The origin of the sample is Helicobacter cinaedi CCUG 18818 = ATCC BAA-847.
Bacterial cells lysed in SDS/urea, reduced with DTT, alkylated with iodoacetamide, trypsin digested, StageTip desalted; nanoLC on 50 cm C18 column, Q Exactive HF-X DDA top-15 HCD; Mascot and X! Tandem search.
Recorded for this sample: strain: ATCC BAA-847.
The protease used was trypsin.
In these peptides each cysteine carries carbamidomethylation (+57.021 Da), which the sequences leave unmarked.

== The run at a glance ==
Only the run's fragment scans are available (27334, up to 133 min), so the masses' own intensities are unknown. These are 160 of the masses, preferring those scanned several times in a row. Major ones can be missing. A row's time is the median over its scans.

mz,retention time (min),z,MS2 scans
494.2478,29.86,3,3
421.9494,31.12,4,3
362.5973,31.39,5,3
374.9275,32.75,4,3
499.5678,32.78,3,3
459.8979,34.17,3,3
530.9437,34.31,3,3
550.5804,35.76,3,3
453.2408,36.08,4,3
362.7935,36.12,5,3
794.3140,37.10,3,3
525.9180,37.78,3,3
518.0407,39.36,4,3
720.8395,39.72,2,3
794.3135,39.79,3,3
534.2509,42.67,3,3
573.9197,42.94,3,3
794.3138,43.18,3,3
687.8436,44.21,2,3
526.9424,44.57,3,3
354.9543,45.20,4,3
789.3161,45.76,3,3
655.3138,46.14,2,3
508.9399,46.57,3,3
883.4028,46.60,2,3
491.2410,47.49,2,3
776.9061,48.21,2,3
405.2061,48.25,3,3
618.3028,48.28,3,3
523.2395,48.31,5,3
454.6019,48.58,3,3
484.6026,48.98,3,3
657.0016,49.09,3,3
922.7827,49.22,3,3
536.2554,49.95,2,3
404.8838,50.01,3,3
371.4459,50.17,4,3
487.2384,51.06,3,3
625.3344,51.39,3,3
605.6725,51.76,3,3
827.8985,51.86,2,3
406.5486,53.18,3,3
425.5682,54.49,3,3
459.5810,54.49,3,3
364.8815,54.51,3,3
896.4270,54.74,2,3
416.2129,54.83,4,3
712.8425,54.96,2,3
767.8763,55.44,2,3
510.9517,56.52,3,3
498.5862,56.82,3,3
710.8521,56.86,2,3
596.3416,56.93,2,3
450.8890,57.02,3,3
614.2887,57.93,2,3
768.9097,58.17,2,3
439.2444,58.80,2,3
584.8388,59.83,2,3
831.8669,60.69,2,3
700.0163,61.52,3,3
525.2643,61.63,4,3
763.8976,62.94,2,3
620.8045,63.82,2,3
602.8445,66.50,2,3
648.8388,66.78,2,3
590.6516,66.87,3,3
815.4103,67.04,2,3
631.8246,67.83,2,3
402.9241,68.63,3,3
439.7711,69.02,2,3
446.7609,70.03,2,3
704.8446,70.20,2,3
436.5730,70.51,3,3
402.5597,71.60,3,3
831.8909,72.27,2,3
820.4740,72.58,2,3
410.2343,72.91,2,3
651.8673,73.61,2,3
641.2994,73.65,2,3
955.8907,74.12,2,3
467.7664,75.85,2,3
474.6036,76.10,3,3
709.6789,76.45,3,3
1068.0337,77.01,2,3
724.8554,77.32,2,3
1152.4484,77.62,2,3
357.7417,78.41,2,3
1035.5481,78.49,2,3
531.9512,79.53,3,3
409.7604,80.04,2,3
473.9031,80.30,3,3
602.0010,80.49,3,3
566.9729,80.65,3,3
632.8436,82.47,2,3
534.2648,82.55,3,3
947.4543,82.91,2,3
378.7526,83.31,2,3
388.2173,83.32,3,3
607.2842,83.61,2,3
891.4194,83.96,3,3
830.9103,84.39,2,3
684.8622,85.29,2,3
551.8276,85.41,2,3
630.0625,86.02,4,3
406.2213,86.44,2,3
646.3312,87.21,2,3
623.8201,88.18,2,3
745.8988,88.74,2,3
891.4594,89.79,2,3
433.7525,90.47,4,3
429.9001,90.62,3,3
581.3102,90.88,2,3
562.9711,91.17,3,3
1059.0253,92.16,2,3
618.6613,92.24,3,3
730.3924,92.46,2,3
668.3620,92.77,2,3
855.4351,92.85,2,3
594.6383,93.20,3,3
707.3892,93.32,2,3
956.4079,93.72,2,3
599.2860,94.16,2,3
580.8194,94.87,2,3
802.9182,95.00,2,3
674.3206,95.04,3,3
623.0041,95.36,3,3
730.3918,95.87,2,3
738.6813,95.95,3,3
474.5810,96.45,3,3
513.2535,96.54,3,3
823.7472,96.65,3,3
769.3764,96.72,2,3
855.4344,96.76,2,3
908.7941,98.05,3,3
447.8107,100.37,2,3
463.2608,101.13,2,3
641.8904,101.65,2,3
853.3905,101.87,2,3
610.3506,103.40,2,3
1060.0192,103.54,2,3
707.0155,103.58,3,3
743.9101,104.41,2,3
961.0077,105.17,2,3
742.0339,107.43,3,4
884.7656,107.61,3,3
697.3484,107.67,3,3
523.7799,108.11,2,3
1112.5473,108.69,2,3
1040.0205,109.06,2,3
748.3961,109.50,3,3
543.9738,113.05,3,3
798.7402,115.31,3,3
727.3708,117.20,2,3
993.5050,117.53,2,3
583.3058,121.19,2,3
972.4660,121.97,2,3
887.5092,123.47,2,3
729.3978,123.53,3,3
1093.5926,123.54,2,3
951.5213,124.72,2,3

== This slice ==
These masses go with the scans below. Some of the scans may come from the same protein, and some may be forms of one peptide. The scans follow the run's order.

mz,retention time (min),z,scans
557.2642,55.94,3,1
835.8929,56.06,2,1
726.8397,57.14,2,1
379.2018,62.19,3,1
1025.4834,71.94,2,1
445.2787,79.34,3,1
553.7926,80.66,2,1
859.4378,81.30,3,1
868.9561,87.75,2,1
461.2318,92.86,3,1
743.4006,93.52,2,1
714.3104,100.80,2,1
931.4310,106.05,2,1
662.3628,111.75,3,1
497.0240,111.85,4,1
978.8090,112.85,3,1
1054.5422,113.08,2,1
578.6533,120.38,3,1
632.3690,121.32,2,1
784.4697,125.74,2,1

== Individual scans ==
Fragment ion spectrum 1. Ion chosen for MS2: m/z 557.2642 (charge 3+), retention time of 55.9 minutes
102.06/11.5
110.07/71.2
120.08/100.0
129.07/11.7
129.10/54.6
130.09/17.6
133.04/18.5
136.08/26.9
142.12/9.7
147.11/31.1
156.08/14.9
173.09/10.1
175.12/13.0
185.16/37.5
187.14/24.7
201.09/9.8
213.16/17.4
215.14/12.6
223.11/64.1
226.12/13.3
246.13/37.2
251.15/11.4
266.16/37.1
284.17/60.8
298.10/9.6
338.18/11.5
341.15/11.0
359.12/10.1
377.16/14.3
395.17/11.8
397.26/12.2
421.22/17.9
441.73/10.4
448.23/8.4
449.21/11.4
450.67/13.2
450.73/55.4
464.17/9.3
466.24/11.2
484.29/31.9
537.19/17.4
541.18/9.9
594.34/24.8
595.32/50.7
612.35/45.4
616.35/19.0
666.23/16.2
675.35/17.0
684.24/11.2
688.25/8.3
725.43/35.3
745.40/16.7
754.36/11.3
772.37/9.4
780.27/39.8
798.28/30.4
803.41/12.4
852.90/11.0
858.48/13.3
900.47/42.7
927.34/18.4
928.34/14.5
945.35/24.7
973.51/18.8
Assignment: EQHCENFLQSLHK
Conf.: 0.99
Matched peaks: 120.08 [imm F]; 110.07 [imm H]; 284.17 [y2]; 129.10 [y1-H2O]; 595.32 [y5-NH3]; 612.35 [y5]; 780.27 [b6-H2O]; 266.16 [y2-H2O]; 725.43 [y6]; 484.29 [y4]; 147.11 [y1]; 798.28 [b6]; 594.34 [y5-H2O]; 945.35 [b7]; 133.04 [imm C(cam)]; 927.34 [b7-H2O]; 130.09 [y1-NH3]; 537.19 [b4-H2O]; 666.23 [b5-H2O]; 928.34 [b7-NH3]; 377.16 [b3-H2O]; 397.26 [y3]; 395.17 [b3]; 102.06 [a1]; 338.18 [int SLH]; 251.15 [int LH]; 684.24 [b5]; 466.24 [int QSLH]; 541.18 [int HCEN]; 298.10 [int HC]; 464.17 [b7-H2O^2+]

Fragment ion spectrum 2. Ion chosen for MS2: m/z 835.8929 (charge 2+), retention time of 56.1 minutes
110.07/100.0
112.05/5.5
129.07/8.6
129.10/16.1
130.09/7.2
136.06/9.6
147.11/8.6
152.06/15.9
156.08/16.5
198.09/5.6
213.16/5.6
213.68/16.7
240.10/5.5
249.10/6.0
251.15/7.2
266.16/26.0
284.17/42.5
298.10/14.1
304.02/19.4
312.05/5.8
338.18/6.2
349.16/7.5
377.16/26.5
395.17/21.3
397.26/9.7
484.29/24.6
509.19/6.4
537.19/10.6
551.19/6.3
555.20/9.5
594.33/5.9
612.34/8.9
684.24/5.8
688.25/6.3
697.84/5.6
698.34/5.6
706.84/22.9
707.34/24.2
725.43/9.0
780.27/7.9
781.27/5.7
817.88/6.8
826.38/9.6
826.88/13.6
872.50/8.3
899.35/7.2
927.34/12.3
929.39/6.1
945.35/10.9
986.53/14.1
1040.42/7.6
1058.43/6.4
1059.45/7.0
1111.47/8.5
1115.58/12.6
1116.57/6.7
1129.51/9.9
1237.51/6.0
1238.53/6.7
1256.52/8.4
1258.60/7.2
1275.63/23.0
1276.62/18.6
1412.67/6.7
Assignment: EQHCENFLQSLHK as its M+1 isotope
Conf.: 0.99
Matched peaks: 110.07 [imm H]; 284.17 [y2]; 377.16 [b3-H2O]; 266.16 [y2-H2O]; 484.29 [y4]; 707.34 [y11^2+ isotope]; 1275.63 [y10]; 706.84 [y11^2+]; 395.17 [b3]; 129.10 [y1-H2O]; 298.10 [int HC]; 986.53 [y8]; 826.88 [precursor-NH3^2+]; 1115.58 [y9]; 927.34 [b7-H2O]; 945.35 [b7]; 537.19 [b4-H2O]; 397.26 [y3]; 826.38 [precursor-H2O^2+]; 555.20 [b4]; 725.43 [y6]; 612.34 [y5]; 147.11 [y1]; 1256.52 [b10-NH3]; 872.50 [y7]; 780.27 [b6-H2O]; 1040.42 [b8-H2O]; 130.09 [y1-NH3]; 251.15 [int LH]; 1258.60 [y10-NH3]; 1412.67 [y11]; 1058.43 [b8]; 338.18 [int SLH]; 594.33 [y5-H2O]; 684.24 [b5]; 781.27 [b6-NH3]; 698.34 [y11-NH3^2+]; 697.84 [y11-H2O^2+]; 240.10 [b2-H2O]

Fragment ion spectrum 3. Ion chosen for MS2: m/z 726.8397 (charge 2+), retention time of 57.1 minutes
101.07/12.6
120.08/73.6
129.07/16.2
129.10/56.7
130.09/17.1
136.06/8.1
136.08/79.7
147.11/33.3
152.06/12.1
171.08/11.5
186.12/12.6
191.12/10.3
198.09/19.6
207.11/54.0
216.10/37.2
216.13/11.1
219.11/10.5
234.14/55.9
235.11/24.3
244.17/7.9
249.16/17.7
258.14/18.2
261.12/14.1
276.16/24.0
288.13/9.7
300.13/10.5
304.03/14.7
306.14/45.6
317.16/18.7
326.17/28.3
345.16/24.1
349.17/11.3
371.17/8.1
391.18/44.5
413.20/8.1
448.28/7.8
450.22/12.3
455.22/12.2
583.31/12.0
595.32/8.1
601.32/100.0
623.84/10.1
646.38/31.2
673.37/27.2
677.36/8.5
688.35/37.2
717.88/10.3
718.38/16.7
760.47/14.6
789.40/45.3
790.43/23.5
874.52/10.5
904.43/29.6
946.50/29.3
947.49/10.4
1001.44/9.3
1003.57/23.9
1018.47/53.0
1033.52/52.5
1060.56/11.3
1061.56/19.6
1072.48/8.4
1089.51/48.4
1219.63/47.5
Assignment: GASFANDTSPIDEK as its M+1 isotope
Conf.: 0.99
Matched peaks: 601.32 [y5]; 120.08 [imm F]; 129.10 [y1-H2O]; 207.11 [int SF-CO]; 1018.47 [y9]; 1089.51 [y10]; 306.14 [int ASF]; 789.40 [y7]; 391.18 [y3]; 216.10 [b3]; 688.35 [y6]; 147.11 [y1]; 904.43 [y8]; 326.17 [int PID]; 235.11 [int SF]; 345.16 [b4-H2O]; 276.16 [y2]; 198.09 [b3-H2O]; 258.14 [y2-H2O]; 130.09 [y1-NH3]; 129.07 [b2]; 101.07 [a2]; 455.22 [int PIDE]; 583.31 [y5-H2O]; 219.11 [int FA]; 191.12 [int FA-CO]; 288.13 [int ASF-H2O]; 1001.44 [y9-NH3]; 1072.48 [y10-NH3]; 413.20 [int SPID]

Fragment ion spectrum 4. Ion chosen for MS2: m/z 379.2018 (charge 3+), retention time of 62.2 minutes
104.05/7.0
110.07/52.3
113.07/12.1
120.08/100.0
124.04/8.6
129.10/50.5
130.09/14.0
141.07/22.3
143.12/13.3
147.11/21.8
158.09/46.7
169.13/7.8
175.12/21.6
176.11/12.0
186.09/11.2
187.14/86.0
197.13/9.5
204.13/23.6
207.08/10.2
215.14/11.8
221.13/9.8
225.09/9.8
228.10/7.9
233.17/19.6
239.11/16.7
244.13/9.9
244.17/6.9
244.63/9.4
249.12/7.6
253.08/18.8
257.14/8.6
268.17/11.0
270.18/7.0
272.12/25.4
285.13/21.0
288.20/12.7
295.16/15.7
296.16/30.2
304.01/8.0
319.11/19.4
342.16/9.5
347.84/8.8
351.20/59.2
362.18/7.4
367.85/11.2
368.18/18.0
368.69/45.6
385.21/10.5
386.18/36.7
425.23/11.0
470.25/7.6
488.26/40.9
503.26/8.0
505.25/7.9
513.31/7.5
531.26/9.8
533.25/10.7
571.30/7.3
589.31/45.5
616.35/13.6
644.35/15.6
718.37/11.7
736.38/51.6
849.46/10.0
Assignment: NATLFTHFGK
Conf.: 0.99
Matched peaks: 120.08 [imm F]; 187.14 [int TL-CO]; 351.20 [y3]; 110.07 [imm H]; 736.38 [y6]; 129.10 [y1-H2O]; 158.09 [a2]; 368.69 [y6^2+]; 589.31 [y5]; 488.26 [y4]; 386.18 [int FTH]; 204.13 [y2]; 147.11 [y1]; 285.13 [int HF]; 239.11 [int TH]; 295.16 [y5^2+]; 130.09 [y1-NH3]; 176.11 [y3^2+]; 215.14 [int TL]; 718.37 [y6-H2O]; 186.09 [b2]; 425.23 [y7^2+]; 533.25 [int FTHF]; 849.46 [y7]; 221.13 [int FT-CO]; 342.16 [int HFG]; 197.13 [int TL-H2O]; 244.63 [y4^2+]; 257.14 [int HF-CO]; 249.12 [int FT]; 571.30 [y5-H2O]

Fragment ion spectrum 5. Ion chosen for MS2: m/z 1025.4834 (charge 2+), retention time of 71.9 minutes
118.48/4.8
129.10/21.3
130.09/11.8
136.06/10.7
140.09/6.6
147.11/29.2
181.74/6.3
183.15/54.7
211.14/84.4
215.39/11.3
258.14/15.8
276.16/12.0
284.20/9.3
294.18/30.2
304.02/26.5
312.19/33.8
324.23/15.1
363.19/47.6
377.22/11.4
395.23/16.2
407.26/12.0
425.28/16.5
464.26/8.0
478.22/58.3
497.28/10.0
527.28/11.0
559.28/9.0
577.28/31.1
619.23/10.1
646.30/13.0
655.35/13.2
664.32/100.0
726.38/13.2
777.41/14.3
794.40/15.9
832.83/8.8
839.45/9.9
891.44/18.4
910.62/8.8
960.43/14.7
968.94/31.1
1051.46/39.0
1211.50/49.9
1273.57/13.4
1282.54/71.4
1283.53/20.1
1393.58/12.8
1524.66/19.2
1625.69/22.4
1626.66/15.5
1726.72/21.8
Assignment: IPLTTNQACCNISVDSEK
Conf.: 0.99
Matched peaks: 664.32 [y6]; 211.14 [b2]; 1282.54 [y11]; 478.22 [y4]; 183.15 [a2]; 1211.50 [y10]; 363.19 [y3]; 1051.46 [y9]; 312.19 [int PLT]; 968.94 [y17^2+]; 577.28 [y5]; 294.18 [int PLT-H2O]; 147.11 [y1]; 1625.69 [y14]; 1726.72 [y15]; 129.10 [y1-H2O]; 1524.66 [y13]; 891.44 [y8]; 425.28 [b4]; 258.14 [y2-H2O]; 324.23 [b3]; 960.43 [y17-NH3^2+]; 777.41 [y7]; 1273.57 [b11]; 646.30 [y6-H2O]; 1393.58 [y12-NH3]; 276.16 [y2]; 407.26 [b4-H2O]; 130.09 [y1-NH3]; 527.28 [int PLTTN]; 839.45 [b8]; 559.28 [y5-H2O]

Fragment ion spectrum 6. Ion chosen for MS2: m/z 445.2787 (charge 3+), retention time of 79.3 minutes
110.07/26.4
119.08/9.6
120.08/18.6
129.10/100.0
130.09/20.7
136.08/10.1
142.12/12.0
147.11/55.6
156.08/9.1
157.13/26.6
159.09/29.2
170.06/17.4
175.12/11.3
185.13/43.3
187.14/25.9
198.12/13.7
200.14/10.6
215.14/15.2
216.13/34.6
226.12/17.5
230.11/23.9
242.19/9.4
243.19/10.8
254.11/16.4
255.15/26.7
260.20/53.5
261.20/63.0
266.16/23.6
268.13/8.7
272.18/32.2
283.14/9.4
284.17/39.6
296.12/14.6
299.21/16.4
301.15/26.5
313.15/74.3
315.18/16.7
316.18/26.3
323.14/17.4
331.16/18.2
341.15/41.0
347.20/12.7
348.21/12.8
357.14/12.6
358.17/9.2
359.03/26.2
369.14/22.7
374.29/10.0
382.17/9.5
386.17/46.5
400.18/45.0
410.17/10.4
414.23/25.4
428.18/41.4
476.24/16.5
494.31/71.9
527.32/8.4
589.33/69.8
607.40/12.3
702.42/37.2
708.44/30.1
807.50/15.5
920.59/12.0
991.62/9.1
Assignment: ITQALVTLPIHK
Conf.: 0.99
Matched peaks: 129.10 [y1-H2O]; 494.31 [y4]; 147.11 [y1]; 284.17 [y2]; 708.44 [y6]; 301.15 [int TQA]; 110.07 [imm H]; 187.14 [a2]; 414.23 [b4]; 266.16 [y2-H2O]; 130.09 [y1-NH3]; 807.50 [y7]; 215.14 [b2]; 348.21 [int PIH]; 607.40 [y5]; 920.59 [y8]; 991.62 [y9]; 527.32 [b5]

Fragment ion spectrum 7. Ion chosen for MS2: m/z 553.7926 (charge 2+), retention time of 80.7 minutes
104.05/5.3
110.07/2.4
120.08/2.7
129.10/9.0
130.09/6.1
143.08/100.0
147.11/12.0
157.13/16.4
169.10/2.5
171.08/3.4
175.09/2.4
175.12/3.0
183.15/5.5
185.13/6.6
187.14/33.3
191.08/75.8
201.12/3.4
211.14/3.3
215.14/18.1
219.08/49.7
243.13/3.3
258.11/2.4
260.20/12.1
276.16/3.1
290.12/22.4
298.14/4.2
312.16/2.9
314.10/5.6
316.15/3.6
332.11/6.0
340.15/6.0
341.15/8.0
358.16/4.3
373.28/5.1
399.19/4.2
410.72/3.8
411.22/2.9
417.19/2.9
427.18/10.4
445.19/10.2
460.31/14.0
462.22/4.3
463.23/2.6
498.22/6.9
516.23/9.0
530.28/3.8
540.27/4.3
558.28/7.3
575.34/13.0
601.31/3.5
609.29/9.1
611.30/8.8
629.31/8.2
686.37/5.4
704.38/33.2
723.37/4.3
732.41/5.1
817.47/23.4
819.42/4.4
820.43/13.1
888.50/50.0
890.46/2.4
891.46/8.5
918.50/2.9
Assignment: SMAIEDSLIK
Conf.: 0.99
Matched peaks: 191.08 [a2]; 888.50 [y8]; 219.08 [b2]; 704.38 [y6]; 817.47 [y7]; 290.12 [b3]; 157.13 [int AI-CO]; 460.31 [y4]; 575.34 [y5]; 260.20 [y2]; 147.11 [y1]; 445.19 [int IEDS]; 129.10 [y1-H2O]; 185.13 [int AI]; 130.09 [y1-NH3]; 332.11 [int EDS]; 340.15 [int IED-H2O]; 314.10 [int EDS-H2O]; 686.37 [y6-H2O]; 104.05 [imm M]; 373.28 [y3]; 358.16 [int IED]; 298.14 [int DSL-H2O]; 316.15 [int DSL]; 201.12 [int SL]; 243.13 [int IE]
Apparently also in the isolation window: TLAPIFGEEK, charge 2, m/z 552.80; its peaks: 215.14 [b2]; 276.16 [y2]; 462.22 [y4]; 609.29 [y5]; 819.42 [y7]; 890.46 [y8]

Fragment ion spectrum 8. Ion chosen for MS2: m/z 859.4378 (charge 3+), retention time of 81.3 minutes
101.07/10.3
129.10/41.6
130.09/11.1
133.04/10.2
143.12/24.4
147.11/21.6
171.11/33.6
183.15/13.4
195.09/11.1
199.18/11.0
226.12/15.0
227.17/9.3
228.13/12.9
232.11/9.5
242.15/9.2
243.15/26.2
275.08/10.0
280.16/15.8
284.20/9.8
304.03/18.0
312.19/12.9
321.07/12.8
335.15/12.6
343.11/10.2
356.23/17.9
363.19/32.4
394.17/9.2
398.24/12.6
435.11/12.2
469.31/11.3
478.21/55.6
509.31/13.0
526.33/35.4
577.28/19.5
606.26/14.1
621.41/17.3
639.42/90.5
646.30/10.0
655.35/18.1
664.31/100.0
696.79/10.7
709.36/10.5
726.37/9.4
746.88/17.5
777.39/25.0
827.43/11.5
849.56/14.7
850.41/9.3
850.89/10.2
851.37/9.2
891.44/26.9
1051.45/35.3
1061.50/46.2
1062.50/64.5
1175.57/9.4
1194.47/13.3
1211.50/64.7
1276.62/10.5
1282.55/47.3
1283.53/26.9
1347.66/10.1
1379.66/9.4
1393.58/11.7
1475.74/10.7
Assignment: VAINKIPLTTNQACCNISVDSEK as its M+1 isotope
Conf.: 0.98
Matched peaks: 664.31 [y6]; 639.42 [b6]; 1211.50 [y10]; 478.21 [y4]; 1282.55 [y11]; 129.10 [y1-H2O]; 526.33 [b5]; 1051.45 [y9]; 171.11 [b2]; 363.19 [y3]; 891.44 [y8]; 243.15 [int NK]; 777.39 [y7]; 143.12 [a2]; 147.11 [y1]; 577.28 [y5]; 356.23 [int INK]; 621.41 [b6-H2O]; 849.56 [b8]; 606.26 [y10^2+]; 1194.47 [y10-NH3]; 509.31 [b5-NH3]; 228.13 [int IN]; 321.07 [int CC]; 398.24 [b4]; 435.11 [int CCN]; 1393.58 [y12-NH3]; 469.31 [int INKI]; 130.09 [y1-NH3]; 696.79 [y12-H2O^2+]; 101.07 [imm Q]; 133.04 [imm C(cam)]; 646.30 [y6-H2O]; 275.08 [int CN]; 284.20 [b3]

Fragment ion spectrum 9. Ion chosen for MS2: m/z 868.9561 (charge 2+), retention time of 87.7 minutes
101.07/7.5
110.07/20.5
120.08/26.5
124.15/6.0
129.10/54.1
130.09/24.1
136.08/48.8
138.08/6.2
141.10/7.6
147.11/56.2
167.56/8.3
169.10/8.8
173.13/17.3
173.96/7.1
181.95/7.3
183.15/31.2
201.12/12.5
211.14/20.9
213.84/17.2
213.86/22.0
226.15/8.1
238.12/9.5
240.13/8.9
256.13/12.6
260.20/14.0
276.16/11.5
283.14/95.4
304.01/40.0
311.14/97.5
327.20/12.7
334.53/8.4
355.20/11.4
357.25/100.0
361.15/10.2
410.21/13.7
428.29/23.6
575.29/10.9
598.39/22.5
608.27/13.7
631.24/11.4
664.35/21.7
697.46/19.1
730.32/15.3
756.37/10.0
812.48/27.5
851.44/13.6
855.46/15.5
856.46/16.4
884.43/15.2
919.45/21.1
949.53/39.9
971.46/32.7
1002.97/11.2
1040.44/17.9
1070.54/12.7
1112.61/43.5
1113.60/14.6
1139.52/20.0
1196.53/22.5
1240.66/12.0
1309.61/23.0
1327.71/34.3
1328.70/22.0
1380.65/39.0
Assignment: YFVSQYHDVGLAPLK
Conf.: 0.99
Matched peaks: 357.25 [y3]; 311.14 [b2]; 283.14 [a2]; 147.11 [y1]; 129.10 [y1-H2O]; 136.08 [imm Y]; 1112.61 [y10]; 949.53 [y9]; 1380.65 [b12]; 1327.71 [y12]; 183.15 [int PL-CO]; 812.48 [y8]; 120.08 [imm F]; 130.09 [y1-NH3]; 428.29 [y4]; 1309.61 [b11]; 1196.53 [b10]; 598.39 [y6]; 664.35 [y12^2+]; 211.14 [int PL]; 110.07 [imm H]; 1139.52 [b9]; 697.46 [y7]; 1040.44 [b8]; 260.20 [y2]; 608.27 [b5-NH3]; 410.21 [b3]; 1240.66 [y11]; 169.10 [int AP]; 141.10 [int AP-CO]; 101.07 [imm Q]

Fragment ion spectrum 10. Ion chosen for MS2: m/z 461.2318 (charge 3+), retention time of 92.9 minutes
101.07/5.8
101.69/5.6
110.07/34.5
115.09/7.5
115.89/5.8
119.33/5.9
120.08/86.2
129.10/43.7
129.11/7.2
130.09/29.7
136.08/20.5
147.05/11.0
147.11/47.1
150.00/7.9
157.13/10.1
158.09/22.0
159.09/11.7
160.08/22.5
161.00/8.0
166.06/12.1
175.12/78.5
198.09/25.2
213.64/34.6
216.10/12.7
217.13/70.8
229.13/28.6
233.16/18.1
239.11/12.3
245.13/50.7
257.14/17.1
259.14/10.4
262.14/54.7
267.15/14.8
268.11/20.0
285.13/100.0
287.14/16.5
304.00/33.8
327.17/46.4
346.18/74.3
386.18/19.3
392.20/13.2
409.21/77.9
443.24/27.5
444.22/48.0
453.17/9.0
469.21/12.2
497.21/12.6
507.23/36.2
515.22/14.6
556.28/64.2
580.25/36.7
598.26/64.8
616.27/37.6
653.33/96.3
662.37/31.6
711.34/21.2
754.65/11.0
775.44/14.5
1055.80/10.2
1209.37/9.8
Assignment: FHTETLPFFDK
Conf.: 0.99
Matched peaks: 285.13 [b2]; 653.33 [y5]; 120.08 [imm F]; 409.21 [y3]; 217.13 [int PF-CO]; 598.26 [b5-H2O]; 556.28 [y4]; 262.14 [y2]; 245.13 [int PF]; 147.11 [y1]; 327.17 [y5^2+]; 129.10 [y1-H2O]; 616.27 [b5]; 507.23 [int PFFD]; 110.07 [imm H]; 130.09 [y1-NH3]; 711.34 [b6-H2O]; 386.18 [b3]; 257.14 [a2]; 515.22 [b4]; 392.20 [int PFF]; 239.11 [int HT]

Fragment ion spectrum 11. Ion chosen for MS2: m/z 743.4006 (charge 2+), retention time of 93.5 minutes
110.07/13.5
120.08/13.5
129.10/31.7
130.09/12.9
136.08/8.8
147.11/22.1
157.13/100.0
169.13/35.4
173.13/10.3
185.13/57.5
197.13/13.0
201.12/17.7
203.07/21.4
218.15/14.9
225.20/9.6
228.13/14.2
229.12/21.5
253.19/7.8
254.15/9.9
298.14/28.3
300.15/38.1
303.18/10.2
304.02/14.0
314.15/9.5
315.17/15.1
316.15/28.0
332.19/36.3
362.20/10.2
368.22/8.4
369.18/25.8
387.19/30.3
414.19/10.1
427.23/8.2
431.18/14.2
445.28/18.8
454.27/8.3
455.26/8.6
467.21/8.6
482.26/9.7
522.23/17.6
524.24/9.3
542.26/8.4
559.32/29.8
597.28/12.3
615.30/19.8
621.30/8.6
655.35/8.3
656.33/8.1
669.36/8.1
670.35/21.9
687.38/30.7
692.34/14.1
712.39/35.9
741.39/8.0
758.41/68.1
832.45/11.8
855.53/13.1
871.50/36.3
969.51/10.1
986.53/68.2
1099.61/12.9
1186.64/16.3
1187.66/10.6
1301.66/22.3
Assignment: ALDSLDLAQNLNAK
Conf.: 0.99
Matched peaks: 157.13 [a2]; 986.53 [y9]; 758.41 [y7]; 185.13 [b2]; 300.15 [b3]; 871.50 [y8]; 332.19 [y3]; 129.10 [y1-H2O]; 687.38 [y6]; 387.19 [b4]; 559.32 [y5]; 298.14 [int LDS-H2O]; 316.15 [int LDS]; 369.18 [b4-H2O]; 1301.66 [y12]; 147.11 [y1]; 670.35 [y6-NH3]; 229.12 [int LD]; 203.07 [int DS]; 615.30 [b6]; 445.28 [y4]; 201.12 [y2-NH3]; 1186.64 [y11]; 315.17 [y3-NH3]; 218.15 [y2]; 228.13 [int NL]; 431.18 [int DSLD]; 130.09 [y1-NH3]; 1099.61 [y10]; 597.28 [b6-H2O]; 482.26 [b5-H2O]; 314.15 [int AQN]; 427.23 [int LAQN]; 741.39 [y7-NH3]

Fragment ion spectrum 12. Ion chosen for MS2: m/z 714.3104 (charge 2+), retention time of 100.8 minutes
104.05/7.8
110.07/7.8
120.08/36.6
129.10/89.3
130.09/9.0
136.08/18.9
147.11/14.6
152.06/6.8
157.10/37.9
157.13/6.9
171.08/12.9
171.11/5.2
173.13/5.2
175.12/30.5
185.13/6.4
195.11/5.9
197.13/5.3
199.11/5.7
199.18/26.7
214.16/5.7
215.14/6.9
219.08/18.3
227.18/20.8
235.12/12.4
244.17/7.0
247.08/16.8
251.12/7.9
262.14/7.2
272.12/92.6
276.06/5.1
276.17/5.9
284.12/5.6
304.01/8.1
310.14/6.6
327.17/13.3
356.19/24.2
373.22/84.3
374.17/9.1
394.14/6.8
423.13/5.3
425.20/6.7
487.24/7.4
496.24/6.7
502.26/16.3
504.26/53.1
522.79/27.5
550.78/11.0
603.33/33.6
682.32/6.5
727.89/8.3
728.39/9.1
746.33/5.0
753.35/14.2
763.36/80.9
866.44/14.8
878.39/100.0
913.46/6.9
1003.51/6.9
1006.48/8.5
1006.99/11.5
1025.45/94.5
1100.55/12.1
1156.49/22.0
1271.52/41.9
Assignment: GVDMFDCVMPTR
Conf.: 0.99
Matched peaks: 878.39 [y7]; 1025.45 [y8]; 272.12 [b3]; 129.10 [a2]; 373.22 [y3]; 763.36 [y6]; 504.26 [y4]; 1271.52 [y10]; 157.10 [b2]; 120.08 [imm F]; 603.33 [y5]; 175.12 [y1]; 356.19 [y3-NH3]; 1156.49 [y9]; 219.08 [int DM-CO]; 247.08 [int DM]; 104.05 [imm M]; 487.24 [y4-NH3]; 394.14 [int DMF]; 276.17 [y2]; 199.11 [int PT]; 423.13 [int FDC]; 171.11 [int PT-CO]; 746.33 [y6-NH3]

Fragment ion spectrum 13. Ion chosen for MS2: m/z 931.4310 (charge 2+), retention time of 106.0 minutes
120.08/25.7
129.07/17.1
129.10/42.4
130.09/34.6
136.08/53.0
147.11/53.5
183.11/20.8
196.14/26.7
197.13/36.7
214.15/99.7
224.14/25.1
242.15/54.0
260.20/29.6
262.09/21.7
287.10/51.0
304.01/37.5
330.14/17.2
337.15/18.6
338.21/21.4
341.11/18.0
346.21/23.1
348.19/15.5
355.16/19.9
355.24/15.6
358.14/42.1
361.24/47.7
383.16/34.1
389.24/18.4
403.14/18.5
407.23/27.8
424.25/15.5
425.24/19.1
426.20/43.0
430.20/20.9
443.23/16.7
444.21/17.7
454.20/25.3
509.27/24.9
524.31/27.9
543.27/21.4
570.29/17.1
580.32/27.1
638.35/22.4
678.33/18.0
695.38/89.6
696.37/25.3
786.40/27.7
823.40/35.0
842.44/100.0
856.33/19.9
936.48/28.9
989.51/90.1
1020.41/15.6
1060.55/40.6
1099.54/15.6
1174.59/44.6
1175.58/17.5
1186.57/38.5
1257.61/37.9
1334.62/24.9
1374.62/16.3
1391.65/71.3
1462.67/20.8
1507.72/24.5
Assignment: LN[+0.9840]GNAGCNAFFGNYTLK
Conf.: 0.98
Matched peaks: 842.44 [y7]; 989.51 [y8]; 695.38 [y6]; 1391.65 [y12]; 147.11 [y1]; 136.08 [imm Y]; 287.10 [int N[+0.9840]GN]; 361.24 [y3]; 1174.59 [y10]; 129.10 [y1-H2O]; 358.14 [int N[+0.9840]GNA]; 1060.55 [y9]; 130.09 [y1-NH3]; 383.16 [b4-NH3]; 260.20 [y2]; 524.31 [y4]; 120.08 [imm F]; 454.20 [b5-NH3]; 1334.62 [y11]; 638.35 [y5]; 1462.67 [y13]; 856.33 [b9-NH3]; 403.14 [int NAGC]; 129.07 [int AG]; 1374.62 [y12-NH3]

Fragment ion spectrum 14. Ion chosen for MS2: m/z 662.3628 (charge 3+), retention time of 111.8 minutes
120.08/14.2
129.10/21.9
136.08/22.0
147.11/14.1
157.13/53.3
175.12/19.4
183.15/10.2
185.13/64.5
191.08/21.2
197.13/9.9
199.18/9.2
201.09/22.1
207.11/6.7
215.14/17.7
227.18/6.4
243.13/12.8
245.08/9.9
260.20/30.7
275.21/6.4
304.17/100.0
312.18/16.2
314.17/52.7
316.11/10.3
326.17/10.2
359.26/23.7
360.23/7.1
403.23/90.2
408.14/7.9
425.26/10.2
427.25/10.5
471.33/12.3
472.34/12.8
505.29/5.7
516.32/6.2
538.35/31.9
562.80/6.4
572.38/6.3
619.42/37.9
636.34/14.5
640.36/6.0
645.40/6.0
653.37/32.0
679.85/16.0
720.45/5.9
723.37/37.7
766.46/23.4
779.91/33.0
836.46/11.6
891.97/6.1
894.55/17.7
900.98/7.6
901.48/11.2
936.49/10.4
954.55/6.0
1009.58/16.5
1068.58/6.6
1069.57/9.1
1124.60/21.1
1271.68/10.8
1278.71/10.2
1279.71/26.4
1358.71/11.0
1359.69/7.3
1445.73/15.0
Assignment: IAEILSSFDDKIDLLHR
Conf.: 0.99
Matched peaks: 185.13 [b2]; 157.13 [a2]; 314.17 [b3]; 723.37 [y12^2+]; 779.91 [y13^2+]; 653.37 [y5]; 538.35 [y4]; 766.46 [y6]; 201.09 [int AE]; 1124.60 [y9]; 175.12 [y1]; 215.14 [int EI-CO]; 894.55 [y7]; 1009.58 [y8]; 312.18 [y2]; 679.85 [y11^2+]; 1445.73 [y12]; 636.34 [y10^2+]; 120.08 [imm F]; 243.13 [int EI]; 836.46 [y14^2+]; 901.48 [y15^2+ isotope]; 1358.71 [y11]; 1271.68 [y10]; 427.25 [b4]; 936.49 [y16^2+]; 425.26 [y3]; 199.18 [int IL-CO]; 900.98 [y15^2+]; 562.80 [y9^2+]; 227.18 [int IL]; 891.97 [y15-H2O^2+]; 505.29 [y8^2+]

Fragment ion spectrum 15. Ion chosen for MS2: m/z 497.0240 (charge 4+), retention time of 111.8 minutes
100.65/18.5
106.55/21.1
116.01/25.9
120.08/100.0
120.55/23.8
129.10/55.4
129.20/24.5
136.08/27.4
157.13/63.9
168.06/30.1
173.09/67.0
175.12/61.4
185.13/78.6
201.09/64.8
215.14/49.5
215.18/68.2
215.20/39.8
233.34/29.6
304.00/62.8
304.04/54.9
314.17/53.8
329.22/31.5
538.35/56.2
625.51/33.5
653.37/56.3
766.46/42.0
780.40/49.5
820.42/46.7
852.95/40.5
The same neutral mass as scan 14, in a different charge state and at about the same time. Shared peaks include that scan's b2, b3, y1, y4, y5 and y6.
Assignment: IAEILSSFDDKIDLLHR
Conf.: 0.90
Matched peaks: 120.08 [imm F]; 185.13 [b2]; 157.13 [a2]; 175.12 [y1]; 653.37 [y5]; 538.35 [y4]; 314.17 [b3]; 766.46 [y6]

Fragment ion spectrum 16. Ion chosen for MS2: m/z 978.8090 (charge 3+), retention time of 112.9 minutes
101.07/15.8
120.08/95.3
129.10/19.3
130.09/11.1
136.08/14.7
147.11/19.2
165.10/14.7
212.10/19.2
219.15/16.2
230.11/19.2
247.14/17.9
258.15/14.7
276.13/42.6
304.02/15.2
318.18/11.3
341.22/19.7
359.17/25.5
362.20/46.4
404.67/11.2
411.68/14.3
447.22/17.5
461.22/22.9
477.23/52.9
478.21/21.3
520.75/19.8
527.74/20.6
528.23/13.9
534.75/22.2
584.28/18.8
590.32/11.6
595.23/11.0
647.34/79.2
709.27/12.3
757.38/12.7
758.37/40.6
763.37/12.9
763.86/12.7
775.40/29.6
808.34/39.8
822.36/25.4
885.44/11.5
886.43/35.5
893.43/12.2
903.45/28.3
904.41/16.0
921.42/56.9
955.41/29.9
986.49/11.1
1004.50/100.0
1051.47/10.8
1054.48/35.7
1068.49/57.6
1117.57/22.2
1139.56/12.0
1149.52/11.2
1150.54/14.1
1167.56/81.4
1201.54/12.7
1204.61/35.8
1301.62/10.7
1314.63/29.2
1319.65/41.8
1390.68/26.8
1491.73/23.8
Assignment: IPDMHNNVFVFQTADSLTQQGLDSQK as its M+1 isotope
Conf.: 0.99
Matched peaks: 1004.50 [y9]; 120.08 [imm F]; 1167.56 [b10]; 647.34 [y6]; 1068.49 [b9]; 921.42 [b8]; 477.23 [y4]; 362.20 [y3]; 276.13 [int FQ]; 1319.65 [y12]; 758.37 [y7-NH3]; 1204.61 [y11]; 886.43 [y8-NH3]; 775.40 [y7]; 1314.63 [b11]; 903.45 [y8]; 1390.68 [y13]; 822.36 [b7]; 1491.73 [y14]; 461.22 [b8^2+]; 534.75 [b9^2+]; 129.10 [y1-H2O]; 147.11 [y1]; 230.11 [y4-H2O^2+]; 584.28 [b10^2+]; 247.14 [int VF]; 219.15 [int VF-CO]; 101.07 [imm Q]; 258.15 [y2-NH3]; 411.68 [b7^2+]; 1150.54 [b10-NH3]; 763.37 [b13-H2O^2+]; 763.86 [b13-NH3^2+]; 757.38 [y7-H2O]; 709.27 [int PDMHNN]; 893.43 [a8]; 885.44 [y8-H2O]; 986.49 [y9-H2O]; 130.09 [y1-NH3]; 595.23 [int PDMHN]; 1051.47 [b9-NH3]; 1301.62 [y12-H2O]

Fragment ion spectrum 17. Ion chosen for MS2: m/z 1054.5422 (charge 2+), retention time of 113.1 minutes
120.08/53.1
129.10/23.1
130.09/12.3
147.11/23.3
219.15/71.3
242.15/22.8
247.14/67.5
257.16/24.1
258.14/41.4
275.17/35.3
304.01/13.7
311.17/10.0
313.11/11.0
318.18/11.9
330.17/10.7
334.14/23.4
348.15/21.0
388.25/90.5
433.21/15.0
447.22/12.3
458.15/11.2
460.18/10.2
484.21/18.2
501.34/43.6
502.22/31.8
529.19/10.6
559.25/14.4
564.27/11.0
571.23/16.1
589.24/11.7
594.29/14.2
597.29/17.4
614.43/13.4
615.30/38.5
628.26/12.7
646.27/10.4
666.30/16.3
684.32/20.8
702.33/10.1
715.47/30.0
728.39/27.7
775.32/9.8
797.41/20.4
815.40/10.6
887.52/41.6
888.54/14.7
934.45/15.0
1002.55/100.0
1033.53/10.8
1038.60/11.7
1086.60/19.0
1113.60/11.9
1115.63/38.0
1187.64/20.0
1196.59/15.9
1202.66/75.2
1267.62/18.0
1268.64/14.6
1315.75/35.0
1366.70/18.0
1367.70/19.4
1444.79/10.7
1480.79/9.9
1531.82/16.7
Assignment: VFADGSSELSIN[+0.9840]GDTLIIQK
Conf.: 0.99
Matched peaks: 1002.55 [y9]; 388.25 [y3]; 1202.66 [y11]; 219.15 [a2]; 247.14 [b2]; 120.08 [imm F]; 501.34 [y4]; 887.52 [y8]; 258.14 [y2-NH3]; 1115.63 [y10]; 275.17 [y2]; 1315.75 [y12]; 715.47 [y6]; 257.16 [y2-H2O]; 334.14 [int FAD]; 147.11 [y1]; 129.10 [y1-H2O]; 242.15 [int IQ]; 1531.82 [y14]; 433.21 [b4]; 559.25 [b6-H2O]; 614.43 [y5]; 130.09 [y1-NH3]; 318.18 [b3]; 330.17 [int SEL]; 1444.79 [y13]

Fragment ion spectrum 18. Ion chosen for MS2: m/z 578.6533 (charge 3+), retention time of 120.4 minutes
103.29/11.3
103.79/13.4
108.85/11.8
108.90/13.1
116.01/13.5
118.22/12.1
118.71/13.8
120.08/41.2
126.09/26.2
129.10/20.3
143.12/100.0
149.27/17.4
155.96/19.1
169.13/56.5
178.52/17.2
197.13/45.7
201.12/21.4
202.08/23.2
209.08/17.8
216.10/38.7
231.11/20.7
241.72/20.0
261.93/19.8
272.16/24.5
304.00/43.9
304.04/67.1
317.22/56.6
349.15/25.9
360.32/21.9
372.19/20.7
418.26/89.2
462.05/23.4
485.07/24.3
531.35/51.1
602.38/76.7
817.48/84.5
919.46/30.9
Assignment: KSVKIHTQSYMNAVK
Conf.: 0.40
Matched peaks: 317.22 [y3]; 129.10 [y1-H2O]

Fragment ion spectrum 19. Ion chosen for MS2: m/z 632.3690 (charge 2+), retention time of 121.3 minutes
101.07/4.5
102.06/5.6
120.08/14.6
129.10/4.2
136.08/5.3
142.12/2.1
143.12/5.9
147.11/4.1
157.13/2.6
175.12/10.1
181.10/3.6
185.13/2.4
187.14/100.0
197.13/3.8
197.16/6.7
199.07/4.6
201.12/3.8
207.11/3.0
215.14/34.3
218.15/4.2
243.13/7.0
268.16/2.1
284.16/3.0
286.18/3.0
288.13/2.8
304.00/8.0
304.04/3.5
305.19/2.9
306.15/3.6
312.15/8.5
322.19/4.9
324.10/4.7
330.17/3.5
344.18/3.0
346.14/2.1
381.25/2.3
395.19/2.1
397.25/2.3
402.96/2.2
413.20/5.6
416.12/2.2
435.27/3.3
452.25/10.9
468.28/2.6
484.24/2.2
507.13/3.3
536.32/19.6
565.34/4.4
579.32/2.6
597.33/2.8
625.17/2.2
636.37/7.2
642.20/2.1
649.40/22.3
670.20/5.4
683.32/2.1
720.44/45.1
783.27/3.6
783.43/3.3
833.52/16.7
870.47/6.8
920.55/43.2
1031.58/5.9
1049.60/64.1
Assignment: TLESLALTLFR
Conf.: 0.99
Matched peaks: 187.14 [a2]; 1049.60 [y9]; 720.44 [y6]; 920.55 [y8]; 215.14 [b2]; 649.40 [y5]; 536.32 [y4]; 833.52 [y7]; 120.08 [imm F]; 175.12 [y1]; 312.15 [int LES-H2O]; 243.13 [int LE]; 1031.58 [y9-H2O]; 102.06 [imm E]; 413.20 [b4-H2O]; 322.19 [y2]; 197.13 [b2-H2O]; 201.12 [int SL]; 330.17 [int LES]; 435.27 [y3]; 344.18 [b3]; 286.18 [int ALT]; 597.33 [b6-H2O]; 157.13 [int LA-CO]; 185.13 [int LA]; 268.16 [int ALT-H2O]

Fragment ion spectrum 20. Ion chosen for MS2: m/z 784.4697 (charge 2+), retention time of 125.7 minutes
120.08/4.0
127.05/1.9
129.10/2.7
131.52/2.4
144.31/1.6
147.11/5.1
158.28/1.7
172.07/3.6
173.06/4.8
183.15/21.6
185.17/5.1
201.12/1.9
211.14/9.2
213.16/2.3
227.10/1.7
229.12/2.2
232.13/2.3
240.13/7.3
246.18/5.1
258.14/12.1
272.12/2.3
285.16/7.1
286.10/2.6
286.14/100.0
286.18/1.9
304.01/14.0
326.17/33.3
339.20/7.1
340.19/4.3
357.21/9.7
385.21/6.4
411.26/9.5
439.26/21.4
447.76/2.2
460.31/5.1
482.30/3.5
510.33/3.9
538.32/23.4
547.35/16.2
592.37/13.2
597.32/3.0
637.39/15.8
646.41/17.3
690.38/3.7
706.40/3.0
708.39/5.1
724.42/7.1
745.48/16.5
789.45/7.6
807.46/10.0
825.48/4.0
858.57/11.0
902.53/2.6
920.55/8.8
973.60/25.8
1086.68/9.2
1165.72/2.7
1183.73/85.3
Assignment: unknown

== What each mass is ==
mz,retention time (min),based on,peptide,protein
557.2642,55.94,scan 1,EQHCENFLQSLHK,Type I restriction modification DNA specificity domain protein (A0AAI8QI51)
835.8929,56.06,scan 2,EQHCENFLQSLHK as its M+1 isotope,Type I restriction modification DNA specificity domain protein (A0AAI8QI51)
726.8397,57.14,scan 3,GASFANDTSPIDEK as its M+1 isotope,tgt
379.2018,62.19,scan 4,NATLFTHFGK,tgt
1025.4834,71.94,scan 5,IPLTTNQACCNISVDSEK,Type I restriction modification DNA specificity domain protein (A0AAI8QI51)
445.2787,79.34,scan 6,ITQALVTLPIHK,pdxA
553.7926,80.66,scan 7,SMAIEDSLIK,META domain protein (A0AAI8QG86)
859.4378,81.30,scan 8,VAINKIPLTTNQACCNISVDSEK as its M+1 isotope,Type I restriction modification DNA specificity domain protein (A0AAI8QI51)
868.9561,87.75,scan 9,YFVSQYHDVGLAPLK,pdxA
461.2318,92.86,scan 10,FHTETLPFFDK,Type I restriction modification DNA specificity domain protein (A0AAI8QI51)
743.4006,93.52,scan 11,ALDSLDLAQNLNAK,tgt
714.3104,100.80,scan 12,GVDMFDCVMPTR,tgt
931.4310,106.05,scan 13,LN[+0.9840]GNAGCNAFFGNYTLK,META domain protein (A0AAI8QG86)
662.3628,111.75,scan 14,IAEILSSFDDKIDLLHR,Type I restriction modification DNA specificity domain protein (A0AAI8QI51)
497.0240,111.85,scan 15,IAEILSSFDDKIDLLHR,Type I restriction modification DNA specificity domain protein (A0AAI8QI51)
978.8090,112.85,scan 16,IPDMHNNVFVFQTADSLTQQGLDSQK as its M+1 isotope,Type I restriction modification DNA specificity domain protein (A0AAI8QI51)
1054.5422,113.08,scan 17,VFADGSSELSIN[+0.9840]GDTLIIQK,META domain protein (A0AAI8QG86)
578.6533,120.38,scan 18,KSVKIHTQSYMNAVK (only a guess),"pdxA, if the peptide is right"
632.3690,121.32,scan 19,TLESLALTLFR,Type I restriction modification DNA specificity domain protein (A0AAI8QI51)
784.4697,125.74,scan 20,no label,-

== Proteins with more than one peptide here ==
- Scans 1, 2, 5, 8, 10, 14, 15, 16 and 19: 7 peptides of Type I restriction modification DNA specificity domain protein (HCBAA847_2280, A0AAI8QI51). These scans cover residues 7-19, 102-124, 174-190, 194-204, 250-275 and 367-377 of its 404 residues.
- Scans 3, 4, 11 and 12: 4 peptides of Queuine tRNA-ribosyltransferase (tgt, A0AAI8MLQ2). These scans cover residues 40-53, 266-277, 281-290 and 295-308 of its 380 residues.
- Scans 6 and 9: 2 peptides of 4-hydroxythreonine-4-phosphate dehydrogenase (pdxA, A0AAI8QHV8). These scans cover residues 96-107 and 239-253 of its 312 residues. Scan 18 may belong here too.
- Scans 7, 13 and 17: 3 peptides of META domain protein (HCBAA847_0168, A0AAI8QG86). These scans cover residues 63-79 and 99-128 of its 137 residues.